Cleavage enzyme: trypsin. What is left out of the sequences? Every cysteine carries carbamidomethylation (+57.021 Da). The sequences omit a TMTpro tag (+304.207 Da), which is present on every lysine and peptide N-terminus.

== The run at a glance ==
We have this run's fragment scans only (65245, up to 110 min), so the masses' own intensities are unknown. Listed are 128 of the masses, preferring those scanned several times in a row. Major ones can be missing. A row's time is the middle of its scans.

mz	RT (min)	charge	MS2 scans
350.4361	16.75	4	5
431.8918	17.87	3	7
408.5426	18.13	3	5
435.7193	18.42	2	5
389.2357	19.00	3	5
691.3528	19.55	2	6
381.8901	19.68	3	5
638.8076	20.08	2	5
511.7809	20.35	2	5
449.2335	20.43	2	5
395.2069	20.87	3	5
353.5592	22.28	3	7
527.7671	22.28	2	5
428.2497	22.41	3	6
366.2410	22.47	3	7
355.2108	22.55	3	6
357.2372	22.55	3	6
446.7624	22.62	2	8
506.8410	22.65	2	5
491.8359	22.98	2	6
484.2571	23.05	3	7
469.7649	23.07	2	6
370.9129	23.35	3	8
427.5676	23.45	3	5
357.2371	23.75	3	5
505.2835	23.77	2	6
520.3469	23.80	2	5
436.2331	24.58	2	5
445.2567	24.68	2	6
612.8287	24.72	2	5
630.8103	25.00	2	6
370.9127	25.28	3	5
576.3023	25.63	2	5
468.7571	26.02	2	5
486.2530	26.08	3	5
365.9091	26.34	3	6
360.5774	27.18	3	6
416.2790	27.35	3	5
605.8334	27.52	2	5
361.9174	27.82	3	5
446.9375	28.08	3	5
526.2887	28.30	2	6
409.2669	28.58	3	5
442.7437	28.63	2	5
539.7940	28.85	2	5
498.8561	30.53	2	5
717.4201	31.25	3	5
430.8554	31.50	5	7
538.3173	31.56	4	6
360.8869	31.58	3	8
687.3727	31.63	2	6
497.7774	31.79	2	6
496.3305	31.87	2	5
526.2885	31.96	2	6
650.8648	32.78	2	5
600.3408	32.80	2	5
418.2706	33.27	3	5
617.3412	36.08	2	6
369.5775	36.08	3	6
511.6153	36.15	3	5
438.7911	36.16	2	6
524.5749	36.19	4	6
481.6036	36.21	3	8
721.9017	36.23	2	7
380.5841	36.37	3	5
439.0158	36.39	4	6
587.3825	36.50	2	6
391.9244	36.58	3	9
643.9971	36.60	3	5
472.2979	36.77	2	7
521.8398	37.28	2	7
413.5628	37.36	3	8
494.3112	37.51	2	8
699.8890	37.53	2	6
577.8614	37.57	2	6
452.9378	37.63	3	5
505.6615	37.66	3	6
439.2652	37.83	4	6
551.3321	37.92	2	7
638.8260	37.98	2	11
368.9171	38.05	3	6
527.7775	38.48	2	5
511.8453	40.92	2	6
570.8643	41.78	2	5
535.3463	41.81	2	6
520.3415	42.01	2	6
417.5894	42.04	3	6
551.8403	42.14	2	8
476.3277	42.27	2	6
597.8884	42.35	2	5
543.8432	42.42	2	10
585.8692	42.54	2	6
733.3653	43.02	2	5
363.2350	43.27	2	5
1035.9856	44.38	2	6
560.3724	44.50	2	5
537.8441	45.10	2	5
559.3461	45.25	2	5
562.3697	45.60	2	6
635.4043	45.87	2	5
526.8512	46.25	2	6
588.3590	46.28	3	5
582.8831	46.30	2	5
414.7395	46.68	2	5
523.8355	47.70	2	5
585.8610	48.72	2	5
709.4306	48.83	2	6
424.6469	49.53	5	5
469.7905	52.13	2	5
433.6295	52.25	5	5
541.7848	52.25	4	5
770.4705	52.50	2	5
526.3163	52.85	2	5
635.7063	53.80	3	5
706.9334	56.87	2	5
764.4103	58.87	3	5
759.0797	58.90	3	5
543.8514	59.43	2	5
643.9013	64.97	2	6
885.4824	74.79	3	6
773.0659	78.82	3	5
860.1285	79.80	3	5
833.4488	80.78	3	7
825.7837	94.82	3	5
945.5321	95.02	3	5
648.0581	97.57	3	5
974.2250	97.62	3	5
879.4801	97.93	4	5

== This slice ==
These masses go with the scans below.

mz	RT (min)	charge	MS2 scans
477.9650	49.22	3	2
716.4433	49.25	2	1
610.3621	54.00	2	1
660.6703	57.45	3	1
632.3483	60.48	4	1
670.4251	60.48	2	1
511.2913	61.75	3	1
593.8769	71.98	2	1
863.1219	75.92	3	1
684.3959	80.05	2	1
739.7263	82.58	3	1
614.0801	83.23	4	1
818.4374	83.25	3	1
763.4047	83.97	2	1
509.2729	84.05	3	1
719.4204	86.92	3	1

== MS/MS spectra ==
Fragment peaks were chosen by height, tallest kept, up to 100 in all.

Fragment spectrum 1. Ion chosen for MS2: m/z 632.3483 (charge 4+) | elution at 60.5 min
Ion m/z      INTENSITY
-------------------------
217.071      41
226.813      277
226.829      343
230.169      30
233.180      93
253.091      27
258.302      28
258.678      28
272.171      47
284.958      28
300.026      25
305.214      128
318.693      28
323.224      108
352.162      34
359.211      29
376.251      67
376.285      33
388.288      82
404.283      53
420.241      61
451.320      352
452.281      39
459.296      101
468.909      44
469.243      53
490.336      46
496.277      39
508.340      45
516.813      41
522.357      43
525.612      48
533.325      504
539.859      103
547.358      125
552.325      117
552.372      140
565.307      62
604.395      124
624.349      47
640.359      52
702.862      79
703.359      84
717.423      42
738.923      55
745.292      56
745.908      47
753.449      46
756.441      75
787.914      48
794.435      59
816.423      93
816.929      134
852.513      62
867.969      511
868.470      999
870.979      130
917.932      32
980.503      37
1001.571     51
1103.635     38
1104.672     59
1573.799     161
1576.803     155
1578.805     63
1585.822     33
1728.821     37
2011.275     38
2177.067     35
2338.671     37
Assignment: MAPIHHHFELGGLTETK
Chance of being right: 90%
Other possibilities: n/a
Assignments: 451.320 -> y1 | 552.372 -> y2 | 816.929 -> b12^2+ isotope | 305.214 -> cleaved tag | 816.423 -> b12^2+ | 703.359 -> b9^2+ isotope | 702.862 -> b9^2+ | 469.243 -> b9^3+ isotope | 525.612 -> b11^3+ | 787.914 -> b11^2+ | 468.909 -> b9^3+ | 717.423 -> b4 | 496.277 -> b6^2+

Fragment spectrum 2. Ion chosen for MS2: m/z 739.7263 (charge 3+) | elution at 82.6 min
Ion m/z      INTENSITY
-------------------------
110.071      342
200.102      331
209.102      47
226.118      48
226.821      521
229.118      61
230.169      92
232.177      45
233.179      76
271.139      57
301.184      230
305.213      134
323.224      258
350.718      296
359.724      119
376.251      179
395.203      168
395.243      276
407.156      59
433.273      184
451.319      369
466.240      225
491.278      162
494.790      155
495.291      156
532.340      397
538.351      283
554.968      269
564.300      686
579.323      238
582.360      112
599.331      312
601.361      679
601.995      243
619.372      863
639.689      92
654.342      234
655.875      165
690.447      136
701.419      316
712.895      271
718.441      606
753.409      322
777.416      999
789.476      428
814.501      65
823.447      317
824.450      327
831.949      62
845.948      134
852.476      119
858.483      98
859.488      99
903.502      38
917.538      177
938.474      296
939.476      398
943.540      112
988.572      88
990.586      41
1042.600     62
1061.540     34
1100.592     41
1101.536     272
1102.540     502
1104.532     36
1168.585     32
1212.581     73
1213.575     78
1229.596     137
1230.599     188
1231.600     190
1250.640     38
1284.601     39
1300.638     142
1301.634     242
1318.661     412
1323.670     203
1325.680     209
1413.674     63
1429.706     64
Assignment: AGVSVAQAQYDLMLAGYR
Chance of being right: 99%
Other possibilities: n/a
Assignments: 619.372 -> b4 | 601.361 -> b4-H2O | 718.441 -> b5 | 789.476 -> b6 | 532.340 -> b3 | 824.450 -> y7 isotope | 823.447 -> y7 | 938.474 -> y8 | 1101.536 -> y9 | 579.323 -> y5 | 466.240 -> y4 | 1231.600 -> y10 2nd isotope | 1230.599 -> y10 isotope | 433.273 -> b2 | 376.251 -> b1 | 917.538 -> b7 | 395.203 -> y3 | 1300.638 -> y11 | 1229.596 -> y10 | 690.447 -> a5 | 305.213 -> cleaved tag | 988.572 -> b8 | 407.156 -> int QYD | 271.139 -> int AQA

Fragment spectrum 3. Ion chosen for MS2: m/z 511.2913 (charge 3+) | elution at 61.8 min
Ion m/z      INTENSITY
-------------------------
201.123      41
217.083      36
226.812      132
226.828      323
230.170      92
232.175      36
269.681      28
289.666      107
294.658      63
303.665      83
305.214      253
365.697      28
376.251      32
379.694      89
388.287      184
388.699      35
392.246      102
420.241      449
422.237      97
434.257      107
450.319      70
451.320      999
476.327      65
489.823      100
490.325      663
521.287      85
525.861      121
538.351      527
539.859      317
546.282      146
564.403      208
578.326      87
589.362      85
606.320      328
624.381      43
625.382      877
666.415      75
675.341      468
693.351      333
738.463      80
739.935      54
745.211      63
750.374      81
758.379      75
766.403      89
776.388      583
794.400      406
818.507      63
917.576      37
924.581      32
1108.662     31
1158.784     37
Assignment: DWSTLSSK
Chance of being right: 99%
Other possibilities: n/a
Assignments: 451.320 -> y1 | 625.382 -> y3 | 776.388 -> b4-H2O | 538.351 -> y2 | 675.341 -> b3-H2O | 420.241 -> b1 | 794.400 -> b4 | 693.351 -> b3 | 606.320 -> b2 | 305.214 -> cleaved tag | 392.246 -> a1 | 766.403 -> a4 | 578.326 -> a2 | 738.463 -> y4 | 201.123 -> int LS | 269.681 -> y2^2+

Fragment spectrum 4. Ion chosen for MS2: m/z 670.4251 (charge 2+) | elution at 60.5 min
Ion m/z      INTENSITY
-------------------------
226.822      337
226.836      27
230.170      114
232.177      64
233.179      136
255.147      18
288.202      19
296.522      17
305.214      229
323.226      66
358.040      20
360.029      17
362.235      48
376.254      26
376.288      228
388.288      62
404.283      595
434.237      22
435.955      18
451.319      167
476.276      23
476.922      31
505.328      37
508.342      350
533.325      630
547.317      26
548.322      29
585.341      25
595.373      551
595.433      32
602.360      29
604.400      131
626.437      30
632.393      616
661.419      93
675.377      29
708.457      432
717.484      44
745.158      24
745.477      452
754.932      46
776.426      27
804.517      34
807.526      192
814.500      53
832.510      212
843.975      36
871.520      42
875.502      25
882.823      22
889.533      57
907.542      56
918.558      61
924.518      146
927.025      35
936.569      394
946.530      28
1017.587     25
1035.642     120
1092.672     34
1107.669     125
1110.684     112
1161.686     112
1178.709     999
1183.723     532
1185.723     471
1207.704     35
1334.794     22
Assignment: VEVLSGK
Chance of being right: 99%
Other possibilities: n/a
Assignments: 533.325 -> b2 | 632.393 -> b3 | 404.283 -> b1 | 595.373 -> y3 | 745.477 -> b4 | 708.457 -> y4 | 936.569 -> y6 | 508.342 -> y2 | 305.214 -> cleaved tag | 376.288 -> a1 | 832.510 -> b5 | 807.526 -> y5 | 451.319 -> y1 | 604.400 -> a3 | 661.419 -> prec-H2O^2+ | 918.558 -> y6-H2O | 889.533 -> b6 | 814.500 -> b5-H2O | 717.484 -> a4 | 871.520 -> b6-H2O | 505.328 -> a2 | 804.517 -> a5

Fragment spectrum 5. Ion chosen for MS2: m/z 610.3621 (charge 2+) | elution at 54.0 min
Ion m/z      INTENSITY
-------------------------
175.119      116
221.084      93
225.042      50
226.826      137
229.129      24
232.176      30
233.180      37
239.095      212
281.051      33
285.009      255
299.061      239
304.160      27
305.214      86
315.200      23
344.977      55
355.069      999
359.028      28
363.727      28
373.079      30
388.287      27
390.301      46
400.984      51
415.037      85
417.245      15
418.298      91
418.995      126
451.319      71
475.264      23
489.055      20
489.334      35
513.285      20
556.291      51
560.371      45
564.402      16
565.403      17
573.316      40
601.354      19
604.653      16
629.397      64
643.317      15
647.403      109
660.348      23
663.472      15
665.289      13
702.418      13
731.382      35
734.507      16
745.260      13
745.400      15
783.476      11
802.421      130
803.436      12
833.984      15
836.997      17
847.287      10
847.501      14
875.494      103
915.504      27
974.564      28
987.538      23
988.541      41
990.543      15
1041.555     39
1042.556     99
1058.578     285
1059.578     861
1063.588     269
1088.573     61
Assignment: LAASPMVAR
Chance of being right: 99%
Other possibilities: n/a
Assignments: 802.421 -> y8 | 175.119 -> y1 | 647.403 -> b4 | 875.494 -> b6 | 418.298 -> b1 | 305.214 -> cleaved tag | 629.397 -> b4-H2O | 556.291 -> y5-NH3 | 390.301 -> a1 | 560.371 -> b3 | 573.316 -> y5 | 731.382 -> y7 | 489.334 -> b2 | 974.564 -> b7 | 229.129 -> y2-NH3 | 660.348 -> y6 | 601.354 -> prec-H2O^2+ | 643.317 -> y6-NH3 | 847.501 -> a6

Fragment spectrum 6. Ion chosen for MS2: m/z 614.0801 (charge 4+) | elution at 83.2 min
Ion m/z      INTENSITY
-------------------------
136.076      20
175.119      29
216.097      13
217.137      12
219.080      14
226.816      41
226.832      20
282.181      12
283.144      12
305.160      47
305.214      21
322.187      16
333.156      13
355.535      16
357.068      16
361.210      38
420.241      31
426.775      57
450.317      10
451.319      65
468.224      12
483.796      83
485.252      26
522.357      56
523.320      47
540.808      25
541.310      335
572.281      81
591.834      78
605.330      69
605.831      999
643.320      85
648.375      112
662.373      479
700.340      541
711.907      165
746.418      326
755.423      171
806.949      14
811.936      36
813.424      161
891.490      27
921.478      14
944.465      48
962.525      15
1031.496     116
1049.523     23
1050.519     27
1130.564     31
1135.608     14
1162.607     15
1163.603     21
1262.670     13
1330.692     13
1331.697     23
Assignment: DKNDEIVSMLGASYFR
Chance of being right: 99%
Other possibilities: n/a
Assignments: 605.831 -> b5^2+ | 700.340 -> y6 | 662.373 -> b6^2+ | 541.310 -> b4^2+ | 746.418 -> b8-H2O^2+ | 755.423 -> b8^2+ | 711.907 -> b7^2+ | 813.424 -> y7 | 1031.496 -> y9 | 643.320 -> y5 | 483.796 -> b3^2+ | 572.281 -> y4 | 426.775 -> b2^2+ | 944.465 -> y8 | 305.160 -> y2-NH3 | 811.936 -> b9-H2O^2+ | 1130.564 -> y10 | 420.241 -> b1 | 175.119 -> y1 | 485.252 -> y3 | 305.214 -> cleaved tag | 136.076 -> immonium Y | 322.187 -> y2 | 219.080 -> int SM | 216.097 -> int GAS | 468.224 -> y3-NH3

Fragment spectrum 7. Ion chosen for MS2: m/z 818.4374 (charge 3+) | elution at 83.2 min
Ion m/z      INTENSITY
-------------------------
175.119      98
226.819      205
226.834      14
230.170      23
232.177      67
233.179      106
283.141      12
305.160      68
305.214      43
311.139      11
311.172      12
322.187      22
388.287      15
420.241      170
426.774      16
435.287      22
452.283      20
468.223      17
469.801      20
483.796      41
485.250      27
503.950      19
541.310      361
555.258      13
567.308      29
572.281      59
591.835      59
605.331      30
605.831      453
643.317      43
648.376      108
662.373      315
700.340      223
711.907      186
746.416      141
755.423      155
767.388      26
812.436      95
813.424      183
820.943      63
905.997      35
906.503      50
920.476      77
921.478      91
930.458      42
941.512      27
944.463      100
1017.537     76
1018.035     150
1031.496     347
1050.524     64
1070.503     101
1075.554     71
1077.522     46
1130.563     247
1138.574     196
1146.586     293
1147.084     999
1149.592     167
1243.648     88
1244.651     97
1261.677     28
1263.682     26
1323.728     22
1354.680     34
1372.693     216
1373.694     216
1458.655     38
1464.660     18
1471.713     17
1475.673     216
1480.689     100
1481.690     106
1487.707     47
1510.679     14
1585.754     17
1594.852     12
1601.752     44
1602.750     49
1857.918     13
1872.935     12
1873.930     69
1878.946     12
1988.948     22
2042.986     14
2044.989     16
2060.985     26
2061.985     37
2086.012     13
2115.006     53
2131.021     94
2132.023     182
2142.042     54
Same neutral mass as scan 6, at another charge and at about the same time. The peaks in common include that scan's y3, y4, y5, y6, y7, y8, y9 and y10.
Assignment: DKNDEIVSMLGASYFR
Chance of being right: 99%
Other possibilities: n/a
Assignments: 605.831 -> b5^2+ | 541.310 -> b4^2+ | 1031.496 -> y9 | 662.373 -> b6^2+ | 1130.563 -> y10 | 700.340 -> y6 | 1373.694 -> y12 isotope | 1372.693 -> y12 | 711.907 -> b7^2+ | 813.424 -> y7 | 420.241 -> b1 | 755.423 -> b8^2+ | 1018.035 -> y15^2+ isotope | 746.416 -> b8-H2O^2+ | 944.463 -> y8 | 175.119 -> y1 | 1244.651 -> y11 isotope | 812.436 -> prec-H2O^3+ | 1243.648 -> y11 | 1017.537 -> y15^2+ | 305.160 -> y2-NH3 | 820.943 -> b9^2+ | 572.281 -> y4 | 906.503 -> b11^2+ isotope | 1602.750 -> y14 isotope | 1487.707 -> y13 | 1601.752 -> y14 | 305.214 -> cleaved tag | 643.317 -> y5 | 483.796 -> b3^2+ | 905.997 -> b11^2+ | 1354.680 -> y12-H2O | 485.250 -> y3 | 941.512 -> b12^2+ | 322.187 -> y2 | 1323.728 -> b6 | 468.223 -> y3-NH3 | 426.774 -> b2^2+ | 555.258 -> y4-NH3 | 283.141 -> int YF-CO | 311.139 -> int YF
Probably co-isolated: FDAEYFWAGAR [z=2] - 567.308 -> b2 | 767.388 -> b4 | 930.458 -> b5 | 1070.503 -> y9 | 1077.522 -> b6

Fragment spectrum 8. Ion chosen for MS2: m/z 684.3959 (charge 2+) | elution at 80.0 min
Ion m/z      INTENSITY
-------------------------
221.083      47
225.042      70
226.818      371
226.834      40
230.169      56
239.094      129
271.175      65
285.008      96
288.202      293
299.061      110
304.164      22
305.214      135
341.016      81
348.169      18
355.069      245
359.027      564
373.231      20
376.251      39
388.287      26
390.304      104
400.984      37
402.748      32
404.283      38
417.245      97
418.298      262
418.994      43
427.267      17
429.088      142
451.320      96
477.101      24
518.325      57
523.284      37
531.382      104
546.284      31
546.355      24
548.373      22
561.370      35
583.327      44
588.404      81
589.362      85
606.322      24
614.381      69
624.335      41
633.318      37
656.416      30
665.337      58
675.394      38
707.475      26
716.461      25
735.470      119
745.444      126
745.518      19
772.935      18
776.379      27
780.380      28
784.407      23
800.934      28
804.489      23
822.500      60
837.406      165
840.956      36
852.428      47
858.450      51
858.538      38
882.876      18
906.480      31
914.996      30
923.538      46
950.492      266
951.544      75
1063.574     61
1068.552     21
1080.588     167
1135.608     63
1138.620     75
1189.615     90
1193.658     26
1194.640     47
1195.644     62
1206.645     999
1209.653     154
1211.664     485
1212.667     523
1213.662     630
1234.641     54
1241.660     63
Assignment: ILGFSEELR
Chance of being right: 99%
Other possibilities: n/a
Assignments: 288.202 -> y2 | 950.492 -> y8 | 418.298 -> b1 | 1080.588 -> b7 | 837.406 -> y7 | 305.214 -> cleaved tag | 735.470 -> b4 | 531.382 -> b2 | 390.304 -> a1 | 417.245 -> y3 | 588.404 -> b3 | 951.544 -> b6 | 271.175 -> y2-NH3 | 822.500 -> b5 | 675.394 -> prec-H2O^2+ | 633.318 -> y5 | 546.284 -> y4 | 780.380 -> y6 | 1193.658 -> b8 | 707.475 -> a4 | 804.489 -> b5-H2O

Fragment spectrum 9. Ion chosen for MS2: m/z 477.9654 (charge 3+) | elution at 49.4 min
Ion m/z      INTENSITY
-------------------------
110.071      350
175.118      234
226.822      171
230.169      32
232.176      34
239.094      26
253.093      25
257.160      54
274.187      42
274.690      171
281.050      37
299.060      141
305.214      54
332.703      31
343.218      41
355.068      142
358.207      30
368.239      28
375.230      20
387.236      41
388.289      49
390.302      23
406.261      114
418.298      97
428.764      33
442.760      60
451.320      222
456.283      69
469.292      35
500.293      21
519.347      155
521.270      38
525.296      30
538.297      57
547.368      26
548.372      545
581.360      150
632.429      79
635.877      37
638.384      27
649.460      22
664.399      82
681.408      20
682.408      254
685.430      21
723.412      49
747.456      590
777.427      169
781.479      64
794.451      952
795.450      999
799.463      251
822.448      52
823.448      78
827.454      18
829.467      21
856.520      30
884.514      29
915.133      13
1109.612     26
Assignment: TILDHPK
Chance of being right: 99%
Other possibilities: n/a
Assignments: 747.456 -> b4 | 548.372 -> y2 | 110.071 -> immonium H | 451.320 -> y1 | 274.690 -> y2^2+ | 519.347 -> b2 | 406.261 -> b1 | 632.429 -> b3 | 442.760 -> b5^2+ | 305.214 -> cleaved tag | 343.218 -> y3^2+ | 856.520 -> a5 | 884.514 -> b5 | 685.430 -> y3

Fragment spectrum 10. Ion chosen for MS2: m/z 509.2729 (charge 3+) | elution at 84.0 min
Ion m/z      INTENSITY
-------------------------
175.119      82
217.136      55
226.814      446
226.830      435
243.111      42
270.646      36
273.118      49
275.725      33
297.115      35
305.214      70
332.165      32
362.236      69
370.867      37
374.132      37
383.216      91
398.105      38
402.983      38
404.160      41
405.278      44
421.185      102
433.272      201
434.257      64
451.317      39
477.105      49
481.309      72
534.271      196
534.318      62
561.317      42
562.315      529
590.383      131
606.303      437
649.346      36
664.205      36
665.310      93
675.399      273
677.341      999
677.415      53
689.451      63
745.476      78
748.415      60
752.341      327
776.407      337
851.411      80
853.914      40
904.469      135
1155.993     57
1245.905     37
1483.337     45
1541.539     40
Assignment: QELVSMLMDR
Chance of being right: 99%
Other possibilities: n/a
Assignments: 562.315 -> b2 | 752.341 -> y6 | 675.399 -> b3 | 433.272 -> b1 | 534.271 -> y4 | 421.185 -> y3 | 665.310 -> y5 | 175.119 -> y1 | 851.411 -> y7 | 305.214 -> cleaved tag | 534.318 -> a2 | 273.118 -> y2-NH3 | 405.278 -> a1 | 404.160 -> y3-NH3 | 332.165 -> int SML

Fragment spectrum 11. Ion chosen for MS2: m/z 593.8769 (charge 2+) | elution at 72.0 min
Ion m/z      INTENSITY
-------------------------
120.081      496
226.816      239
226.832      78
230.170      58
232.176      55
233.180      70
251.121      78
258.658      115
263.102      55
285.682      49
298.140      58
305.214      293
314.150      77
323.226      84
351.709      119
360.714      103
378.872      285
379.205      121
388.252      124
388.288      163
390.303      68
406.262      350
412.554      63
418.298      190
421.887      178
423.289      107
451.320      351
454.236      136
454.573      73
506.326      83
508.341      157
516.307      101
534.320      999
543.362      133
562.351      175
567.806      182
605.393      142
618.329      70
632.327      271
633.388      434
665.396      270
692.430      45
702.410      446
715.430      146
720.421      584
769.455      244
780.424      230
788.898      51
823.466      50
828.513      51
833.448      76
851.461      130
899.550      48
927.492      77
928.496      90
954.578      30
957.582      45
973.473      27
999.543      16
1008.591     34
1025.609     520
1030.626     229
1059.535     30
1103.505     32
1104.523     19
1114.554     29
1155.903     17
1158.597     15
Assignment: LPEALAIR
Chance of being right: 70%
Other possibilities: none of these (30%)
Assignments: 305.214 -> cleaved tag | 769.455 -> y7 | 418.298 -> b1 | 715.430 -> b4 | 543.362 -> y5 | 390.303 -> a1 | 828.513 -> b5 | 899.550 -> b6

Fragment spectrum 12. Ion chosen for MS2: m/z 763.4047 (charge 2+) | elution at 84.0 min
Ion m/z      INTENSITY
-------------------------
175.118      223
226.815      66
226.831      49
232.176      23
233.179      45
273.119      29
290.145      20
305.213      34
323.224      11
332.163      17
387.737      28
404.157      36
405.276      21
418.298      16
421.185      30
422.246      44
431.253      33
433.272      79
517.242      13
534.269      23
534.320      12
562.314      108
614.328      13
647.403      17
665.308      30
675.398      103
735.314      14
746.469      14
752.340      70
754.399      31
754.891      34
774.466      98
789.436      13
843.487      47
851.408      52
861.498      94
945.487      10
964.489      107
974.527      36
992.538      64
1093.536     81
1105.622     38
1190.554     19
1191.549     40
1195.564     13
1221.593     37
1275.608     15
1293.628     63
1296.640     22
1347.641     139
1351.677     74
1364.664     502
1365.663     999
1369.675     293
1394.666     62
Same neutral mass as scan 10, at another charge and at about the same time. The peaks in common include that scan's b2, b3, y1, y3, y4, y5, y6 and y7.
Assignment: QELVSMLMDR
Chance of being right: 99%
Other possibilities: n/a
Assignments: 175.118 -> y1 | 562.314 -> b2 | 964.489 -> y8 | 675.398 -> b3 | 774.466 -> b4 | 861.498 -> b5 | 1093.536 -> y9 | 433.272 -> b1 | 1351.677 -> b9 | 752.340 -> y6 | 992.538 -> b6 | 851.408 -> y7 | 843.487 -> b5-H2O | 1105.622 -> b7 | 974.527 -> b6-H2O | 404.157 -> y3-NH3 | 305.213 -> cleaved tag | 754.891 -> prec-NH3^2+ | 754.399 -> prec-H2O^2+ | 665.308 -> y5 | 421.185 -> y3 | 273.119 -> y2-NH3 | 534.269 -> y4 | 405.276 -> a1 | 290.145 -> y2 | 647.403 -> a3 | 332.163 -> int SML | 735.314 -> y6-NH3 | 746.469 -> a4 | 517.242 -> y4-NH3 | 534.320 -> a2

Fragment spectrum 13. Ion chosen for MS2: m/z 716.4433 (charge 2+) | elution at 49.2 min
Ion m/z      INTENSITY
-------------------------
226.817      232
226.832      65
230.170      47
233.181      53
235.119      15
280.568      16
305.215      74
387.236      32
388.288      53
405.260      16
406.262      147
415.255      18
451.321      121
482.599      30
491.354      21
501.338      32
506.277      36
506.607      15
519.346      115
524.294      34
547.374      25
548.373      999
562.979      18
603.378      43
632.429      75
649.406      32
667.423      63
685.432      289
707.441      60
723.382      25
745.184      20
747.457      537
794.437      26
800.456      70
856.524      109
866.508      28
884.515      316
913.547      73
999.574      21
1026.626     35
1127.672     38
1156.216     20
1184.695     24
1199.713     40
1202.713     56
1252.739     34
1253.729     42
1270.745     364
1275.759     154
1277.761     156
The same neutral mass as scan 9, at another charge and at about the same time. Recurring here: scan 9's b1, b2, b3, b4, b5, y1, y2 and y3.
Assignment: TILDHPK
Chance of being right: 99%
Other possibilities: n/a
Assignments: 548.373 -> y2 | 747.457 -> b4 | 884.515 -> b5 | 685.432 -> y3 | 406.262 -> b1 | 451.321 -> y1 | 519.346 -> b2 | 856.524 -> a5 | 632.429 -> b3 | 305.215 -> cleaved tag | 913.547 -> y5 | 800.456 -> y4 | 667.423 -> y3-H2O | 707.441 -> prec-H2O^2+ | 1026.626 -> y6 | 501.338 -> b2-H2O | 866.508 -> b5-H2O | 491.354 -> a2 | 235.119 -> int HP

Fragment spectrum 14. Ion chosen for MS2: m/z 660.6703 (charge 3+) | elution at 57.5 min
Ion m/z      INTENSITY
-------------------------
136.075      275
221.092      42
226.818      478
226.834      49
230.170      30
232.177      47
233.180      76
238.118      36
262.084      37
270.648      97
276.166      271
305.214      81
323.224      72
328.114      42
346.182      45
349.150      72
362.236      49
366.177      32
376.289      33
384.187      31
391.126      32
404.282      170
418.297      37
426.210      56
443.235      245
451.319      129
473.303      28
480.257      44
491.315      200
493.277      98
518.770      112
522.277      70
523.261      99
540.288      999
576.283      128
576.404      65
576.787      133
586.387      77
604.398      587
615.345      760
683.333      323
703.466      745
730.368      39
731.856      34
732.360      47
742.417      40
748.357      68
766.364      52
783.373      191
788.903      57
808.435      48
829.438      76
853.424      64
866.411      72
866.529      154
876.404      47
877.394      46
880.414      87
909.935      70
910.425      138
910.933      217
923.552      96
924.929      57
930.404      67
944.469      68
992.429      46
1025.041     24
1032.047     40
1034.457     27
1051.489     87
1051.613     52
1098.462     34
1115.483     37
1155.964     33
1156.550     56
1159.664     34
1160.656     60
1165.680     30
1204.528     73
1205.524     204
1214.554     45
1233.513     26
Assignment: SERFPN[Deamidated]DVDPIETR
Chance of being right: 95%
Other possibilities: n/a
Assignments: 615.345 -> y5 | 683.333 -> b9^2+ | 276.166 -> y2 | 576.787 -> b7^2+ isotope | 576.283 -> b7^2+ | 518.770 -> b6^2+ | 305.214 -> cleaved tag | 829.438 -> y7 | 944.469 -> y8 | 1156.550 -> y10 | 732.360 -> b10^2+ isotope | 730.368 -> y6 | 731.856 -> b10^2+

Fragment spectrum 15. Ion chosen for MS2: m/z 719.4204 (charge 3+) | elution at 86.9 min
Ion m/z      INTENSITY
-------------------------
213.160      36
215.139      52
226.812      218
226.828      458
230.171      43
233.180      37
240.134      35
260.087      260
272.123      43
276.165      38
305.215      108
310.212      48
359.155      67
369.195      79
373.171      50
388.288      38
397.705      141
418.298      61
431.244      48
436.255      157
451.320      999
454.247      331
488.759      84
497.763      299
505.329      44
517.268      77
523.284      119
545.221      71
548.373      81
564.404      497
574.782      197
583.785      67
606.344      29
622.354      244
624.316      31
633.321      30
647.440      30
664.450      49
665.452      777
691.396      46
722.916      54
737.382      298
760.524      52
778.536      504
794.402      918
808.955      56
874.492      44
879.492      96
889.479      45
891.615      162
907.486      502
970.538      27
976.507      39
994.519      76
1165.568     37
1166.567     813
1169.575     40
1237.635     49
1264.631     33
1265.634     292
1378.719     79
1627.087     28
Assignment: MSVDGLSGDVIITLK
Chance of being right: 99%
Other possibilities: n/a
Assignments: 451.320 -> y1 | 794.402 -> b5 | 1166.567 -> b9 | 665.452 -> y3 | 778.536 -> y4 | 907.486 -> b6 | 564.404 -> y2 | 737.382 -> b4 | 1265.634 -> b10 | 260.087 -> int SGD | 622.354 -> b3 | 891.615 -> y5 | 436.255 -> b1 | 523.284 -> b2 | 305.215 -> cleaved tag | 879.492 -> a6 | 1378.719 -> b11 | 994.519 -> b7 | 359.155 -> int SVDG | 215.139 -> int IT | 760.524 -> y4-H2O | 373.171 -> int DGLS | 1237.635 -> a10 | 889.479 -> b6-H2O | 272.123 -> int VDG | 976.507 -> b7-H2O | 213.160 -> int VI | 647.440 -> y3-H2O

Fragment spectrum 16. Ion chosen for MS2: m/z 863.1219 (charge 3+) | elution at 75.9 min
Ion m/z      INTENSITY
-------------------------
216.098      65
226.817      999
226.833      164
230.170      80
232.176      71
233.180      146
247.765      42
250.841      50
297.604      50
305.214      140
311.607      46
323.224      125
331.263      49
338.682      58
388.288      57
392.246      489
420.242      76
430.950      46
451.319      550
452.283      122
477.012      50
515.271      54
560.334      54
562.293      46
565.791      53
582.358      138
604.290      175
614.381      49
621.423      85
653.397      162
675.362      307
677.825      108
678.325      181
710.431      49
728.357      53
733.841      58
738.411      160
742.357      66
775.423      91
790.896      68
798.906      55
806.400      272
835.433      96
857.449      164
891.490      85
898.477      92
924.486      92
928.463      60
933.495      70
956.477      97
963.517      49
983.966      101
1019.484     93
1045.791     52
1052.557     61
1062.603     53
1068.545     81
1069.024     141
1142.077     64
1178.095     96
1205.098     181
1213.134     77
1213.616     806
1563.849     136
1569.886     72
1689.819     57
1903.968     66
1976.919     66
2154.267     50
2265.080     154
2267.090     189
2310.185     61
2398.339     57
Assignment: FNTAWQWGEREEQAVK
Chance of being right: 99%
Other possibilities: n/a
Assignments: 451.319 -> y1 | 675.362 -> y9^2+ | 857.449 -> prec-NH3^3+ | 738.411 -> b4 | 1069.024 -> b15^2+ | 305.214 -> cleaved tag | 452.283 -> b1 | 983.966 -> b13^2+ | 1019.484 -> b14^2+ | 924.486 -> b5 | 621.423 -> y3 | 1068.545 -> y15^2+ | 790.896 -> b10^2+ | 1903.968 -> y13-NH3 | 1052.557 -> b6

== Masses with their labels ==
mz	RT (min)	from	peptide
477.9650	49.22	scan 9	TILDHPK
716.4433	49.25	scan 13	TILDHPK
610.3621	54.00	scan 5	LAASPMVAR
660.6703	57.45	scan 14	SERFPN[Deamidated]DVDPIETR
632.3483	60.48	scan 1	MAPIHHHFELGGLTETK
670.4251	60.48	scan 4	VEVLSGK
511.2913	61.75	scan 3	DWSTLSSK
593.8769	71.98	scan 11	LPEALAIR (uncertain)
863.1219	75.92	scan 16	FNTAWQWGEREEQAVK
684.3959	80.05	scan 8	ILGFSEELR
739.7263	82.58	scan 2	AGVSVAQAQYDLMLAGYR
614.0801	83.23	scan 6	DKNDEIVSMLGASYFR
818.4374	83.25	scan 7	DKNDEIVSMLGASYFR
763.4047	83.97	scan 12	QELVSMLMDR
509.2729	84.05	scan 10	QELVSMLMDR
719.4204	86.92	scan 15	MSVDGLSGDVIITLK